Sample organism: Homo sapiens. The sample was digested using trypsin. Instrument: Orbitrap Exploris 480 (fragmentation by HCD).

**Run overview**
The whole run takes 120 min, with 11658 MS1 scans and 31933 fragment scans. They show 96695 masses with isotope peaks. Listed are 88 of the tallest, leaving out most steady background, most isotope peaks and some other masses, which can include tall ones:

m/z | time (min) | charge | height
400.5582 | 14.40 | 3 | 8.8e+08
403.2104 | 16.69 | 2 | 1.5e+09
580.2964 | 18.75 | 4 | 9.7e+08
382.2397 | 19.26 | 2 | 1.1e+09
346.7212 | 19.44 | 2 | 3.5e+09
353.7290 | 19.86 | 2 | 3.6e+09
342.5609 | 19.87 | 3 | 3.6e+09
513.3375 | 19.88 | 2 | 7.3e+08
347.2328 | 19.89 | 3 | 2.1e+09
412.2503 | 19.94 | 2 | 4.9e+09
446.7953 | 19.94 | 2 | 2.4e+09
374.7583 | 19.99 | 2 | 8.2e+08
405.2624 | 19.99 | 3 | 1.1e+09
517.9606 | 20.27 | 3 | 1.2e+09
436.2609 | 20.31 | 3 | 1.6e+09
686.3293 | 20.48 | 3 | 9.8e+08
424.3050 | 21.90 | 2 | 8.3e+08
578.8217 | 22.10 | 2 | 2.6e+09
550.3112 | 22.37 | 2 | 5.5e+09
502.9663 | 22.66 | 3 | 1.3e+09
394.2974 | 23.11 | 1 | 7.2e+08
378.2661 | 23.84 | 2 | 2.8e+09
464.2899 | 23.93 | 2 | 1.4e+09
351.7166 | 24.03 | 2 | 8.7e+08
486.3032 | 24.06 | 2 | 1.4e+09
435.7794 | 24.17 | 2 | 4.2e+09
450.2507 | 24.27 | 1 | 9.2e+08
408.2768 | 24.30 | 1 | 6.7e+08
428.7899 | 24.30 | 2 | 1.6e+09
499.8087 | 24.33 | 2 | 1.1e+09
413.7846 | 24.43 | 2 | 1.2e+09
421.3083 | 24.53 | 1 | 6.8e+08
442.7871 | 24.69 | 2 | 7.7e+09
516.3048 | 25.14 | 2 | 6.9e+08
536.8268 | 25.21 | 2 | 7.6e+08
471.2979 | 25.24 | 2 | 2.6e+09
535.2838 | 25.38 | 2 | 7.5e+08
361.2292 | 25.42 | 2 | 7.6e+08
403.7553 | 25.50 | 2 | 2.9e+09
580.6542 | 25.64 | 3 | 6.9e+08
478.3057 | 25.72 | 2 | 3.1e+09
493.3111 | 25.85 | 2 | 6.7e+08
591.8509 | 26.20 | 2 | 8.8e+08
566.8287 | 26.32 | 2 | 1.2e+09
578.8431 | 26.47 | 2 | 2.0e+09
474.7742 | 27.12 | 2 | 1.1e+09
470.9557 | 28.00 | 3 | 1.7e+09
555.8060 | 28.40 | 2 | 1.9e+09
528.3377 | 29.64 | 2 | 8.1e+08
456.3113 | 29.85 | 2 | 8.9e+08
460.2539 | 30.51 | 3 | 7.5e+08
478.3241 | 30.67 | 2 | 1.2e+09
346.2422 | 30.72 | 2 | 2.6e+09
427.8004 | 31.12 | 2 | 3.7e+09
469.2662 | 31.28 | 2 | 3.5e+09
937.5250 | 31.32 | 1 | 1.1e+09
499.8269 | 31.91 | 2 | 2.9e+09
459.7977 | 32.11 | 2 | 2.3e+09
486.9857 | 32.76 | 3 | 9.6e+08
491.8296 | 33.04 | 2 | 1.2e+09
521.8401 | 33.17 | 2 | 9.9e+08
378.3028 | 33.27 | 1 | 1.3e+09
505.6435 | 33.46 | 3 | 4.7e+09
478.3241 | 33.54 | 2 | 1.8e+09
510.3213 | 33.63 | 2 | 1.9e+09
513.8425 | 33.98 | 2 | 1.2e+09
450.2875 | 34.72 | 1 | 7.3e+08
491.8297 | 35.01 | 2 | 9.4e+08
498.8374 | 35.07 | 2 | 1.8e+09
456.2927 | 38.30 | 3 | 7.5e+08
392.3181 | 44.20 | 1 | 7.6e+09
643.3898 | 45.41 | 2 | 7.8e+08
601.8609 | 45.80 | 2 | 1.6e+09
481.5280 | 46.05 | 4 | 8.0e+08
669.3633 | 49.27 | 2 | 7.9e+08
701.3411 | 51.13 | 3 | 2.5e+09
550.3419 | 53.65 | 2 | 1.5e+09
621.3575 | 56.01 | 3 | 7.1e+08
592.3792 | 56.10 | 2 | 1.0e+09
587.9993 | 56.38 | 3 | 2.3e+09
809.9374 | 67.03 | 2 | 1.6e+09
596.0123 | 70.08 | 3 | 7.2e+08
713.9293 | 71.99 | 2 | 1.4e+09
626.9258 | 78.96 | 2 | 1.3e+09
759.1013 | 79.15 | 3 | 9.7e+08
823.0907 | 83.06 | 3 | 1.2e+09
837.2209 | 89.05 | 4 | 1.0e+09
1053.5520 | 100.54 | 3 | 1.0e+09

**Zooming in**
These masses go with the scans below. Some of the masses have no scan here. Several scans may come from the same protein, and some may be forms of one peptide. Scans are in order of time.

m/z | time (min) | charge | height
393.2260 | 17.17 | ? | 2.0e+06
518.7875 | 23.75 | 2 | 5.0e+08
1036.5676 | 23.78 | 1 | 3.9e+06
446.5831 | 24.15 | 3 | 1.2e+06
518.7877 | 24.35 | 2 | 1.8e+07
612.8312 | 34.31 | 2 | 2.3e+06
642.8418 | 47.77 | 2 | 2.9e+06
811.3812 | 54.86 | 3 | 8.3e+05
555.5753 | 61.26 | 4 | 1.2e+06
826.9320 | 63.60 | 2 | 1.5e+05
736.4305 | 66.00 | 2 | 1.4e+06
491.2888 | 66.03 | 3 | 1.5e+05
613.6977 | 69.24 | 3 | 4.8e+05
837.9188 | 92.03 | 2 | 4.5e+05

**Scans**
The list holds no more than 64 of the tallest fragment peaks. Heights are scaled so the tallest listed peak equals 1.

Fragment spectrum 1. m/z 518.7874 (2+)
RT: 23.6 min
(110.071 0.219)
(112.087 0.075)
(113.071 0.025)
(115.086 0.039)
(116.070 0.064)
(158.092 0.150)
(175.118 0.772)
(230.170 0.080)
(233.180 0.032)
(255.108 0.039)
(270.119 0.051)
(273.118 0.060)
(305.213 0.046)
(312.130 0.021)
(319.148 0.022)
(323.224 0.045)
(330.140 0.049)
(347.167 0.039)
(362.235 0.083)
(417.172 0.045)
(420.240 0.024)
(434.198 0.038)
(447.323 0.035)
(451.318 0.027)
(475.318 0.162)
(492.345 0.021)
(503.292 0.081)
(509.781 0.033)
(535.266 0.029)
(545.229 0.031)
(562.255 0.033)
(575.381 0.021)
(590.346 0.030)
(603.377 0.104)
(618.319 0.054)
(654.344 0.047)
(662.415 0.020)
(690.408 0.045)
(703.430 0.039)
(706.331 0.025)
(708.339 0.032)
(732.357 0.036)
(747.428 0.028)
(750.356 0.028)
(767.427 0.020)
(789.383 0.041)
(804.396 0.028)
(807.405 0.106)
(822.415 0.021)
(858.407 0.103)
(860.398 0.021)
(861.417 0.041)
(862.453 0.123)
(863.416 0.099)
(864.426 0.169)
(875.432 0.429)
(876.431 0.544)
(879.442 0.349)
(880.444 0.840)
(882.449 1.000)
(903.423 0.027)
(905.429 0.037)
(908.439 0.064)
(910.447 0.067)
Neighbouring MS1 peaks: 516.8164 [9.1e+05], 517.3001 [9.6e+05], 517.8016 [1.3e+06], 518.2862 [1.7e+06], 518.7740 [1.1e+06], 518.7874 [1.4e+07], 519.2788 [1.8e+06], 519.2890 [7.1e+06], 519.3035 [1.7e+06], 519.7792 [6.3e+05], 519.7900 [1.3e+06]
Peak labels: 175.118 y1+ | 347.167 y3+ | 434.198 y4+ | 562.255 y5+ | 362.235 b1+ | 475.318 b2+ | 603.377 b3+ | 690.408 b4+ | 747.428 b5+ | 862.453 b6+ | 158.092 y1-NH3+ | 273.118 y2-NH3+ | 330.140 y3-NH3+ | 417.172 y4-NH3+ | 545.229 y5-NH3+ | 447.323 a2+ | 575.381 a3+ | 662.415 a4+ | 509.781 prec-H2O++ | 112.087 immonium R-NH3 | 305.213 cleaved tag
Putative peptide: (tmtpro)-GLQSGDR (0.99)
Source protein: Amine oxidase [copper-containing] 3 (AOC3, Q16853)

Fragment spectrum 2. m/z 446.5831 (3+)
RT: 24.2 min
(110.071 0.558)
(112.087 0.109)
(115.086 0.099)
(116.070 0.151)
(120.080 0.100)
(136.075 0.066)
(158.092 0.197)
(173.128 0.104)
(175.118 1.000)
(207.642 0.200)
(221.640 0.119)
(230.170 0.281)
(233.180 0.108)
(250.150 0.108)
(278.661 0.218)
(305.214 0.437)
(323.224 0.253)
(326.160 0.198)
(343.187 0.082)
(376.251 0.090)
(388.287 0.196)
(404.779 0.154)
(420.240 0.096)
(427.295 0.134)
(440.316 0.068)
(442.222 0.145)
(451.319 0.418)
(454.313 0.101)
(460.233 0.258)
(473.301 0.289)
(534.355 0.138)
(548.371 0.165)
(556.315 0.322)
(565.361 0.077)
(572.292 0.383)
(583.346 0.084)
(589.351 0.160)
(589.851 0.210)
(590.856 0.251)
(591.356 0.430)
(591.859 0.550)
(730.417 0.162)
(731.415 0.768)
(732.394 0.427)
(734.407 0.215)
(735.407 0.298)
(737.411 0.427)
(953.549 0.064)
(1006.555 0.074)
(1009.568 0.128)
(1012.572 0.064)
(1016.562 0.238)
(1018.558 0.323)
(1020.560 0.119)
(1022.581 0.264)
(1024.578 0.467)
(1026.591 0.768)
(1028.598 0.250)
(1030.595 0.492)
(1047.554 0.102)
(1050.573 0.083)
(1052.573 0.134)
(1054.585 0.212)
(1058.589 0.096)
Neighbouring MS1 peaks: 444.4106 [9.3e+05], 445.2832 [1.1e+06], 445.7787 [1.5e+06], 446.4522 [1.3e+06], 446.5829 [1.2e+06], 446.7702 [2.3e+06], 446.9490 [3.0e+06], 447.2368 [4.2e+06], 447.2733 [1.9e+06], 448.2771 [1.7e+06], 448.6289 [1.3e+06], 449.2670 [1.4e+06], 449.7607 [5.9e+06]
Peak labels: 175.118 y1+ | 572.292 y4+ | 221.640 b1++ | 250.150 b2++ | 556.315 b3+ | 278.661 b3++ | 158.092 y1-NH3+ | 110.071 immonium H | 112.087 immonium R-NH3 | 136.075 immonium Y | 305.214 cleaved tag
Putative peptide: (tmtpro)-HGGPLPYHR (0.98)
Source protein: Amine oxidase [copper-containing] 3 (AOC3, Q16853) (or a close relative)

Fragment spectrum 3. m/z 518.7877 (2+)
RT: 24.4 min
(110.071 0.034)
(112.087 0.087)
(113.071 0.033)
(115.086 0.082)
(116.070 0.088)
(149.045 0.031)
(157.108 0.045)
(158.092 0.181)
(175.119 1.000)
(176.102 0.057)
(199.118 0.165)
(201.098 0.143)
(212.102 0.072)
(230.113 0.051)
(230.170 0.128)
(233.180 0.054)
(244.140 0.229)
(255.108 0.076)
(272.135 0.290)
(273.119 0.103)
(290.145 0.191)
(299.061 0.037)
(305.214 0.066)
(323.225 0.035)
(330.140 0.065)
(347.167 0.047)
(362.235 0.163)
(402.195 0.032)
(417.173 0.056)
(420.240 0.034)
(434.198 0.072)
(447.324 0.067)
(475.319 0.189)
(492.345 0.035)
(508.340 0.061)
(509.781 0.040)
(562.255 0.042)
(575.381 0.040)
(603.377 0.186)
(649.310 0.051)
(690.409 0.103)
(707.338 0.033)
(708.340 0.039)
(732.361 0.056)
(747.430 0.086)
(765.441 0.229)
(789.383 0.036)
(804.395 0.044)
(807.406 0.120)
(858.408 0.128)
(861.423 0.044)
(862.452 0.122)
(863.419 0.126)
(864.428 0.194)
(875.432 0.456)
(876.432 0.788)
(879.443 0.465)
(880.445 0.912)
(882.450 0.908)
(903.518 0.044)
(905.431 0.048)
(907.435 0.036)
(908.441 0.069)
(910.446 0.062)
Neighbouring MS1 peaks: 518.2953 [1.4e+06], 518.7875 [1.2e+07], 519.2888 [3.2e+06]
Same precursor as scan 1. The peaks in common include scan 1's b3+, b4+, b5+, b6+, y1+, y3+, y4+ and y5+.
Peak labels: 175.119 y1+ | 290.145 y2+ | 347.167 y3+ | 434.198 y4+ | 562.255 y5+ | 362.235 b1+ | 475.319 b2+ | 603.377 b3+ | 690.409 b4+ | 747.430 b5+ | 862.452 b6+ | 157.108 y1-H2O+ | 158.092 y1-NH3+ | 272.135 y2-H2O+ | 273.119 y2-NH3+ | 330.140 y3-NH3+ | 417.173 y4-NH3+ | 447.324 a2+ | 575.381 a3+ | 509.781 prec-H2O++ | 112.087 immonium R-NH3 | 305.214 cleaved tag
Putative peptide: (tmtpro)-GLQSGDR (0.99)
Source protein: Amine oxidase [copper-containing] 3 (AOC3, Q16853)

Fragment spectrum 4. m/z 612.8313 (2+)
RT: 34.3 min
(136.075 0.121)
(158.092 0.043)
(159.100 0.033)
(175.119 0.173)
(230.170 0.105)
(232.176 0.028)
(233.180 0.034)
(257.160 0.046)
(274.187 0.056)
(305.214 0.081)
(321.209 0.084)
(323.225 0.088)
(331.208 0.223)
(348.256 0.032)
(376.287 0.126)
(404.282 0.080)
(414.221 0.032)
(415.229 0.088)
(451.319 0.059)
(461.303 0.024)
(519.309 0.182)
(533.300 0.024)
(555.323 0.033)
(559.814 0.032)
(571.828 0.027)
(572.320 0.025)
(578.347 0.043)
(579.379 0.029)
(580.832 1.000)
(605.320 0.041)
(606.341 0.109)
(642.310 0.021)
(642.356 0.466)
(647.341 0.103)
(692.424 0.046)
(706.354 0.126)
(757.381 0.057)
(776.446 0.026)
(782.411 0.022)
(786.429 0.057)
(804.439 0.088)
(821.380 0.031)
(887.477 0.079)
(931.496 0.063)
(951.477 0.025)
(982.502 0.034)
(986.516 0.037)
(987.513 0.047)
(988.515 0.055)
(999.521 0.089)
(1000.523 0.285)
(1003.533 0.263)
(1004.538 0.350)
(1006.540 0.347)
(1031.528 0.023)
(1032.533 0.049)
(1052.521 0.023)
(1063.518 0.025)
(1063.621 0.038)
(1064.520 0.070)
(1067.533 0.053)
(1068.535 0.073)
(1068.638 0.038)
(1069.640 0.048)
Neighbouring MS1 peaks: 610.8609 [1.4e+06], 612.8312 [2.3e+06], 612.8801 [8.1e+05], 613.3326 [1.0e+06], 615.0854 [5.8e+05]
Peak labels: 175.119 y1+ | 274.187 y2+ | 706.354 y6+ | 821.380 y7+ | 404.282 b1+ | 519.309 b2+ | 606.341 b3+ | 804.439 b5+ | 951.477 b6+ | 158.092 y1-NH3+ | 257.160 y2-NH3+ | 555.323 y5-CH4SO+ | 642.356 y6-CH4SO+ | 757.381 y7-CH4SO+ | 786.429 b5-H2O+ | 887.477 b6-CH4SO+ | 1032.533 b7-H2O+ | 376.287 a1+ | 578.347 a3+ | 776.446 a5+ | 580.832 prec-CH4SO++ | 305.214 cleaved tag
Putative peptide: (tmtpro)-VDSPTM(ox)VR (0.99)
Source protein: Urea transporter 1 (SLC14A1, Q13336)

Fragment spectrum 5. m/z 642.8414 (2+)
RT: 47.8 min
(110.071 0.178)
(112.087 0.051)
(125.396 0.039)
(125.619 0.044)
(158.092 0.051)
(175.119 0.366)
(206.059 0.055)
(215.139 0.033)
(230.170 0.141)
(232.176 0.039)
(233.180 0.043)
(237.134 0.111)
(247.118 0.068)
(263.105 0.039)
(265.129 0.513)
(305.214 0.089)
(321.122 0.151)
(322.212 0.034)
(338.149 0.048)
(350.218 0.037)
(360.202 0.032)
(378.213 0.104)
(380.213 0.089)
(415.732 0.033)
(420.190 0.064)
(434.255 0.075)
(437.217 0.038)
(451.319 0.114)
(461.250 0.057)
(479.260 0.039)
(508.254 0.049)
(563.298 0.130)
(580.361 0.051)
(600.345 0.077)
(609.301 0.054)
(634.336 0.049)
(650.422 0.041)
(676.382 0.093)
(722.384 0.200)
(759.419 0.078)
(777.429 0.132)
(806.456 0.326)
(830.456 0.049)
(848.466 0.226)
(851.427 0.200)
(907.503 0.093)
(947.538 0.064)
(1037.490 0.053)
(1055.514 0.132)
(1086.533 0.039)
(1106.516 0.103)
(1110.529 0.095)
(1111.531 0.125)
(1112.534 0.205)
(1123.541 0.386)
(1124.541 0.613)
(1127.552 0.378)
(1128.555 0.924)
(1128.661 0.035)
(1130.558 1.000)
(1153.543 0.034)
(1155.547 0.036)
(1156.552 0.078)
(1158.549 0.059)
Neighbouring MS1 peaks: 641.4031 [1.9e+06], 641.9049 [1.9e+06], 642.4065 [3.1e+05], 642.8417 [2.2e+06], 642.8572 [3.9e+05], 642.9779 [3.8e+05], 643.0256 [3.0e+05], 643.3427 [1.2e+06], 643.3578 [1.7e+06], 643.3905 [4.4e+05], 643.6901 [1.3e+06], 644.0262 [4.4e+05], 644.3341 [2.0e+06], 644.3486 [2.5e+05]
Peak labels: 175.119 y1+ | 338.149 y2+ | 437.217 y3+ | 508.254 y4+ | 609.301 y5+ | 722.384 y6+ | 851.427 y7+ | 434.255 b1+ | 563.298 b2+ | 676.382 b3+ | 777.429 b4+ | 848.466 b5+ | 947.538 b6+ | 158.092 y1-NH3+ | 321.122 y2-NH3+ | 420.190 y3-NH3+ | 759.419 b4-H2O+ | 830.456 b5-H2O+ | 112.087 immonium R-NH3 | 305.214 cleaved tag
Putative peptide: (tmtpro)-EELTAVM(diox)R (0.90)
Source protein: Amine oxidase [copper-containing] 3 (AOC3, Q16853) (or a close relative)

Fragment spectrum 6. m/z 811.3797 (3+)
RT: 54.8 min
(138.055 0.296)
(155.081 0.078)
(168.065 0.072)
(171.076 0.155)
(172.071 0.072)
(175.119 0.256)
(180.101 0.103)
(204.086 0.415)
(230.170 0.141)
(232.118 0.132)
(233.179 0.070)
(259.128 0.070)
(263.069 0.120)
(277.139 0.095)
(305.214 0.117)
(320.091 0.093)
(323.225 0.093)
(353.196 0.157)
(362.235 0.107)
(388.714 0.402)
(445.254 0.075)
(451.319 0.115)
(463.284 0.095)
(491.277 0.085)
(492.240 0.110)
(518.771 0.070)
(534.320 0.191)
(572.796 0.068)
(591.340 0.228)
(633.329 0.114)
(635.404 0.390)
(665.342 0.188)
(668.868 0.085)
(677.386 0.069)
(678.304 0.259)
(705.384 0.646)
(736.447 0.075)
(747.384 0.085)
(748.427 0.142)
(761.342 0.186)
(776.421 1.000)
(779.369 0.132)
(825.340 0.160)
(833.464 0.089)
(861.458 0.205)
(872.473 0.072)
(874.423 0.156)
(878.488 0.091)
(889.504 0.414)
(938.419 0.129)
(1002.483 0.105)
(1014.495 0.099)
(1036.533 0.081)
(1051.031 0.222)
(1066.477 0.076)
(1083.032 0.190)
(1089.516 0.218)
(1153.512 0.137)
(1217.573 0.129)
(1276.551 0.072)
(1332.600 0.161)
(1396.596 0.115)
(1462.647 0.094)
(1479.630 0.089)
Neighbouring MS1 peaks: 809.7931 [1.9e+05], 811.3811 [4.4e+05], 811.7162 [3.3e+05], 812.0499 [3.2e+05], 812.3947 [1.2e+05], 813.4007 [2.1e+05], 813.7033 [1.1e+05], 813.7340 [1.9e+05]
Peak labels: nothing assigned
Putative peptide: no reliable match

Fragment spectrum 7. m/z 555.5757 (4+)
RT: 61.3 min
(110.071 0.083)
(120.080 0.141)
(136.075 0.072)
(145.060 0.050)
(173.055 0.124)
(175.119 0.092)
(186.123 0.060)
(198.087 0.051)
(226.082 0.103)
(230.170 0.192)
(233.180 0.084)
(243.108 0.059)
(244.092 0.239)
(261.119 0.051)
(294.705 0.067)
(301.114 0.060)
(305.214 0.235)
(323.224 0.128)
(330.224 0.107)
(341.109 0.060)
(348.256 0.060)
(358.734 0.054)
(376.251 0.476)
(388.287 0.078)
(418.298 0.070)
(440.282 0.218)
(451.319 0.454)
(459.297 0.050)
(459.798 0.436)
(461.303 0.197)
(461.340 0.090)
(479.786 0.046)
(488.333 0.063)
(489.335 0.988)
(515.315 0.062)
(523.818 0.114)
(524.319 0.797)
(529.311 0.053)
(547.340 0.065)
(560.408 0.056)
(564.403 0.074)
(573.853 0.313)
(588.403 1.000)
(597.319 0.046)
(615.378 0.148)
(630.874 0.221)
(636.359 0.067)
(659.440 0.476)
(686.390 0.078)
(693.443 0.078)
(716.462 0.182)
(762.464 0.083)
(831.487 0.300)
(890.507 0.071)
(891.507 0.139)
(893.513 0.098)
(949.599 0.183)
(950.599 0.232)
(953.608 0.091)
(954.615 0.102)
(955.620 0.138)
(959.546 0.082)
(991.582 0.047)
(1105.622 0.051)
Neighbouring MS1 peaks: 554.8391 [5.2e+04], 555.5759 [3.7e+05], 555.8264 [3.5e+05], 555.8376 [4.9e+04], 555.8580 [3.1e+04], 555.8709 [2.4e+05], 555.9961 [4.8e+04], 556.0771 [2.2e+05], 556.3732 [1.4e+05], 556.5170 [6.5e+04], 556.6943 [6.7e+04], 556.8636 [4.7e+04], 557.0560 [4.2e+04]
Peak labels: nothing assigned
Putative peptide: no peptide assigned

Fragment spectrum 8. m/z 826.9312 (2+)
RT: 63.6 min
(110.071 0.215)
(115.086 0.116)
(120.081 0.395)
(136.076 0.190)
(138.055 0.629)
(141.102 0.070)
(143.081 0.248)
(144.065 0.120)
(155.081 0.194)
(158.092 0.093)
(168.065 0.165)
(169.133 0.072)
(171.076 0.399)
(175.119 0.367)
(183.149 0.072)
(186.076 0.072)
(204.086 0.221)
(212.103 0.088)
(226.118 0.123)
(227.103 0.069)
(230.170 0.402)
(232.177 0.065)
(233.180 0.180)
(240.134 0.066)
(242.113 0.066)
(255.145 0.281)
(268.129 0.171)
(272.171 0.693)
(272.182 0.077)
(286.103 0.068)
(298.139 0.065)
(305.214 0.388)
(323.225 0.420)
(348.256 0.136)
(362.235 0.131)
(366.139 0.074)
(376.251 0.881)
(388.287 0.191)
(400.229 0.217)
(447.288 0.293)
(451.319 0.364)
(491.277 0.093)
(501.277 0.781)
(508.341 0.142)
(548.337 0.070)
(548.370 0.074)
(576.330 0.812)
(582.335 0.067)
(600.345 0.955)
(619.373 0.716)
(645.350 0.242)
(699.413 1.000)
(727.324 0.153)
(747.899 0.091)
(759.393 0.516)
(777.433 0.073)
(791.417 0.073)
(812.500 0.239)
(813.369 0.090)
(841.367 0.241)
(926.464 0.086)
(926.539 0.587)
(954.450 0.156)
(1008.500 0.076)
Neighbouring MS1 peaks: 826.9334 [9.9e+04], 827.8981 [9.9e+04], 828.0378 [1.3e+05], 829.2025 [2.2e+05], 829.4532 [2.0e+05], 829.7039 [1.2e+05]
Peak labels: 175.119 y1+ | 272.171 y2+ | 400.229 y3+ | 501.277 y4+ | 600.345 y5+ | 699.413 y6+ | 812.500 y7+ | 926.539 y8+ | 376.251 b1+ | 447.288 b2+ | 576.330 b3+ | 727.324 b4+ | 841.367 b5+ | 954.450 b6+ | 158.092 y1-NH3+ | 255.145 y2-NH3+ | 582.335 y5-H2O+ | 348.256 a1+ | 548.337 a3+ | 813.369 a5+ | 226.118 QP internal | 305.214 cleaved tag
Putative peptide: (tmtpro)-AAEC(triox)NIVVTQPR (0.90)
Source protein: ATP-dependent RNA helicase A (DHX9, Q08211)

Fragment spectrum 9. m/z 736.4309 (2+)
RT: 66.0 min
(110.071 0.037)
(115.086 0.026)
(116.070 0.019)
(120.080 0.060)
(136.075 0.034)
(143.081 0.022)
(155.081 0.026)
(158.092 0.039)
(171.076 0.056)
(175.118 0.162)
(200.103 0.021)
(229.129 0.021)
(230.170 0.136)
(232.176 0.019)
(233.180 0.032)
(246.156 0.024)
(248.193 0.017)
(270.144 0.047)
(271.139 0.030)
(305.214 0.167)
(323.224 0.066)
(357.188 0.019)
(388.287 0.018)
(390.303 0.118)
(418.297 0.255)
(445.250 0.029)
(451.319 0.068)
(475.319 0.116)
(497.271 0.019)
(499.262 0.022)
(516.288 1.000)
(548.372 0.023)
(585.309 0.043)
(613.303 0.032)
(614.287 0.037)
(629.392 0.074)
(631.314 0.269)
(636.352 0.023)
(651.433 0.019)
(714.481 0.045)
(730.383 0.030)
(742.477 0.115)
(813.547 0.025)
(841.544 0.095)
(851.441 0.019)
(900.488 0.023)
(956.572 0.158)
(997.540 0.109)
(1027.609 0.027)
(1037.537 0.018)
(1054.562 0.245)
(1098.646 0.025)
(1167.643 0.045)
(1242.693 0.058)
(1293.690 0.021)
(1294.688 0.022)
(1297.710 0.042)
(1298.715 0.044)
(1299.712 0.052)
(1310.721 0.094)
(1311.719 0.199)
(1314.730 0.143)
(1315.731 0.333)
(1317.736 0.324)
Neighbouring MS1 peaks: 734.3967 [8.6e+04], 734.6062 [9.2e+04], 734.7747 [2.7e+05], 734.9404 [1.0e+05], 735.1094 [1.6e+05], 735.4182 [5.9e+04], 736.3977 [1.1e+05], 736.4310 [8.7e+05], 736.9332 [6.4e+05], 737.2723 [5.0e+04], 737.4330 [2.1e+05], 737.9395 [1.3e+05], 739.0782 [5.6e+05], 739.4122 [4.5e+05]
Peak labels: 175.118 y1+ | 246.156 y2+ | 445.250 y4+ | 516.288 y5+ | 631.314 y6+ | 730.383 y7+ | 900.488 y9+ | 997.540 y10+ | 1054.562 y11+ | 418.297 b1+ | 475.319 b2+ | 629.392 b4+ | 742.477 b5+ | 841.544 b6+ | 956.572 b7+ | 1027.609 b8+ | 1098.646 b9+ | 158.092 y1-NH3+ | 229.129 y2-NH3+ | 357.188 y3-NH3+ | 499.262 y5-NH3+ | 613.303 y6-H2O+ | 614.287 y6-NH3+ | 1037.537 y11-NH3+ | 390.303 a1+ | 714.481 a5+ | 813.547 a6+ | 115.086 AA-CO internal | 143.081 AA internal | 155.081 GP internal | 200.103 AQ internal | 271.139 AAQ internal | 305.214 cleaved tag
Putative peptide: (tmtpro)-LGPGLVDAAQAR (0.99)
Source protein: Amine oxidase [copper-containing] 3 (AOC3, Q16853)

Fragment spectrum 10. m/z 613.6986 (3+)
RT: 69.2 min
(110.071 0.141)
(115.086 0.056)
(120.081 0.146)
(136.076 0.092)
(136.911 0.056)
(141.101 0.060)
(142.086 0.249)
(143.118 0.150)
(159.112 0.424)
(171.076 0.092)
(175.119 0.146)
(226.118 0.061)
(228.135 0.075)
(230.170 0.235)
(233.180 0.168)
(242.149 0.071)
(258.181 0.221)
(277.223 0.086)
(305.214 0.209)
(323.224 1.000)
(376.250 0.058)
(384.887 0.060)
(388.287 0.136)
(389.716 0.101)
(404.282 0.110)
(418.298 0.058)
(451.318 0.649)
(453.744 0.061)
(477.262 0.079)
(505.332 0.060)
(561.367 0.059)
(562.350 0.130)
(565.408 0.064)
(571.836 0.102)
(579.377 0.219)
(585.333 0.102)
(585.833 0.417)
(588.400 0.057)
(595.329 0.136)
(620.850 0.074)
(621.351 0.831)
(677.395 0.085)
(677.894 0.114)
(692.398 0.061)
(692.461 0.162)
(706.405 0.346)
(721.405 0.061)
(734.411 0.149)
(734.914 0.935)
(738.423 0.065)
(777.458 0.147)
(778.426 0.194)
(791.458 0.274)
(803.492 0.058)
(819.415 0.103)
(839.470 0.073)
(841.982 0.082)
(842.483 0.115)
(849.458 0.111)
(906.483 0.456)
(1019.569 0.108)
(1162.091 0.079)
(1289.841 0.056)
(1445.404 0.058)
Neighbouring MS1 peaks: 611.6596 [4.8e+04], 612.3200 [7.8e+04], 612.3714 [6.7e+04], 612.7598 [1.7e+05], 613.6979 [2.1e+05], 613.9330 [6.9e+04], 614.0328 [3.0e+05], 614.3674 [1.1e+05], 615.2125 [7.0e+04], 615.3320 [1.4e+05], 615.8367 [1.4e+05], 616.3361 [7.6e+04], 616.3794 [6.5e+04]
Peak labels: 451.318 y1+ | 579.377 y2+ | 692.461 y3+ | 404.282 b1+ | 505.332 b2+ | 721.405 b4+ | 778.426 b5+ | 849.458 b6+ | 906.483 b7+ | 1019.569 b8+ | 561.367 y2-H2O+ | 562.350 y2-NH3+ | 803.492 y4-NH3+ | 242.149 AGL internal | 305.214 cleaved tag
Putative peptide: (tmtpro)-VTSEGAGLQLQK(tmtpro) (0.99)
Source protein: Lysosomal alpha-glucosidase (GAA, P10253)

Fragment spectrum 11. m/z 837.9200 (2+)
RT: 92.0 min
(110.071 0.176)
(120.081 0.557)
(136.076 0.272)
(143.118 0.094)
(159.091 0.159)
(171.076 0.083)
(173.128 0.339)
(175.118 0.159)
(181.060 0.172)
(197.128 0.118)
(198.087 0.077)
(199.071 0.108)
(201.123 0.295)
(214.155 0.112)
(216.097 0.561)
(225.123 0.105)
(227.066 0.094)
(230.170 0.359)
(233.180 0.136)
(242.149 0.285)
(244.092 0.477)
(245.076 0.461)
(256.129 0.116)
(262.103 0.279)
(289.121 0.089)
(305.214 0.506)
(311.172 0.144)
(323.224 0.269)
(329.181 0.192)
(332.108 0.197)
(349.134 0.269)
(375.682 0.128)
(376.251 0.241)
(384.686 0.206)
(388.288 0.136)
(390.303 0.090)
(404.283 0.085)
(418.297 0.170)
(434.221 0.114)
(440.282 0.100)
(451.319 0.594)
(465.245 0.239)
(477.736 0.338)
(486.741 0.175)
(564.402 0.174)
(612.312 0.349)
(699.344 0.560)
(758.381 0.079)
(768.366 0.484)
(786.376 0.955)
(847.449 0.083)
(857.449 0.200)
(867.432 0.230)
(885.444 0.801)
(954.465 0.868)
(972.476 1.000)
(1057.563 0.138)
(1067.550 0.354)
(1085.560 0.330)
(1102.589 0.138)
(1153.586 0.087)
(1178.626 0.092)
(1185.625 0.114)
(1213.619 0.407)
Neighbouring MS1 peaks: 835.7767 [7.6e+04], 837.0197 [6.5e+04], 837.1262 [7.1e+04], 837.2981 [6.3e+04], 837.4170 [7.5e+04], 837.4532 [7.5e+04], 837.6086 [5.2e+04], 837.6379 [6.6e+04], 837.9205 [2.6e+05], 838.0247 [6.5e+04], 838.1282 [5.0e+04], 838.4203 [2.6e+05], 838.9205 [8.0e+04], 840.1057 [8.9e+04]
Peak labels: 262.103 y2+ | 349.134 y3+ | 465.245 b1+ | 612.312 b2+ | 699.344 b3+ | 786.376 b4+ | 885.444 b5+ | 972.476 b6+ | 1085.560 b7+ | 1213.619 b8+ | 244.092 y2-H2O+ | 245.076 y2-NH3+ | 332.108 y3-NH3+ | 768.366 b4-H2O+ | 867.432 b5-H2O+ | 954.465 b6-H2O+ | 1067.550 b7-H2O+ | 758.381 a4+ | 857.449 a5+ | 1057.563 a7+ | 1185.625 a8+ | 173.128 SL-CO internal | 198.087 SQ-H2O internal | 201.123 SL internal | 214.155 LQ-CO internal | 216.097 SQ internal | 242.149 LQ internal | 311.172 SLQ-H2O internal | 329.181 SLQ internal | 120.081 immonium F | 305.214 cleaved tag
Putative peptide: (tmtpro)-C(cam)FSSVSLQLSQD (0.99)
Source protein: Caveolin-2 (CAV2, P51636)

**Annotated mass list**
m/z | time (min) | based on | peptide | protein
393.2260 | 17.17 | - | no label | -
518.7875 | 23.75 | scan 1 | (tmtpro)-GLQSGDR | AOC3
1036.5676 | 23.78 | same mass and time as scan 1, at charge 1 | (tmtpro)-GLQSGDR | AOC3
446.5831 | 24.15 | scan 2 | (tmtpro)-HGGPLPYHR | AOC3 (or a close relative)
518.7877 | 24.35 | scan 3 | (tmtpro)-GLQSGDR | AOC3
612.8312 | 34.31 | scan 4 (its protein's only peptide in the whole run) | (tmtpro)-VDSPTM(ox)VR | SLC14A1 (rests on one peptide)
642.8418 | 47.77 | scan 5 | (tmtpro)-EELTAVM(diox)R | AOC3 (or a close relative)
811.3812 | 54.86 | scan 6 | no label | -
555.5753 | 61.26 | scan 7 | no label | -
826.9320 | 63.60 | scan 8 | (tmtpro)-AAEC(triox)NIVVTQPR | DHX9
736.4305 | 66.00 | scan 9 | (tmtpro)-LGPGLVDAAQAR | AOC3
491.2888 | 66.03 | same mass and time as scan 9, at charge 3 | (tmtpro)-LGPGLVDAAQAR | AOC3
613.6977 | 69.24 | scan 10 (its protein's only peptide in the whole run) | (tmtpro)-VTSEGAGLQLQK(tmtpro) | GAA (rests on one peptide)
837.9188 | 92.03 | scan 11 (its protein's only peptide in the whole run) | (tmtpro)-C(cam)FSSVSLQLSQD | CAV2 (rests on one peptide)

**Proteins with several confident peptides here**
- Scans 1, 2, 3, 5 and 9: 4 peptides of Amine oxidase [copper-containing] 3 (AOC3, Q16853). These scans cover residues 66-73, 79-90, 160-168 and 217-223 of its 763 residues. 2 of the peptides could also come from a close relative.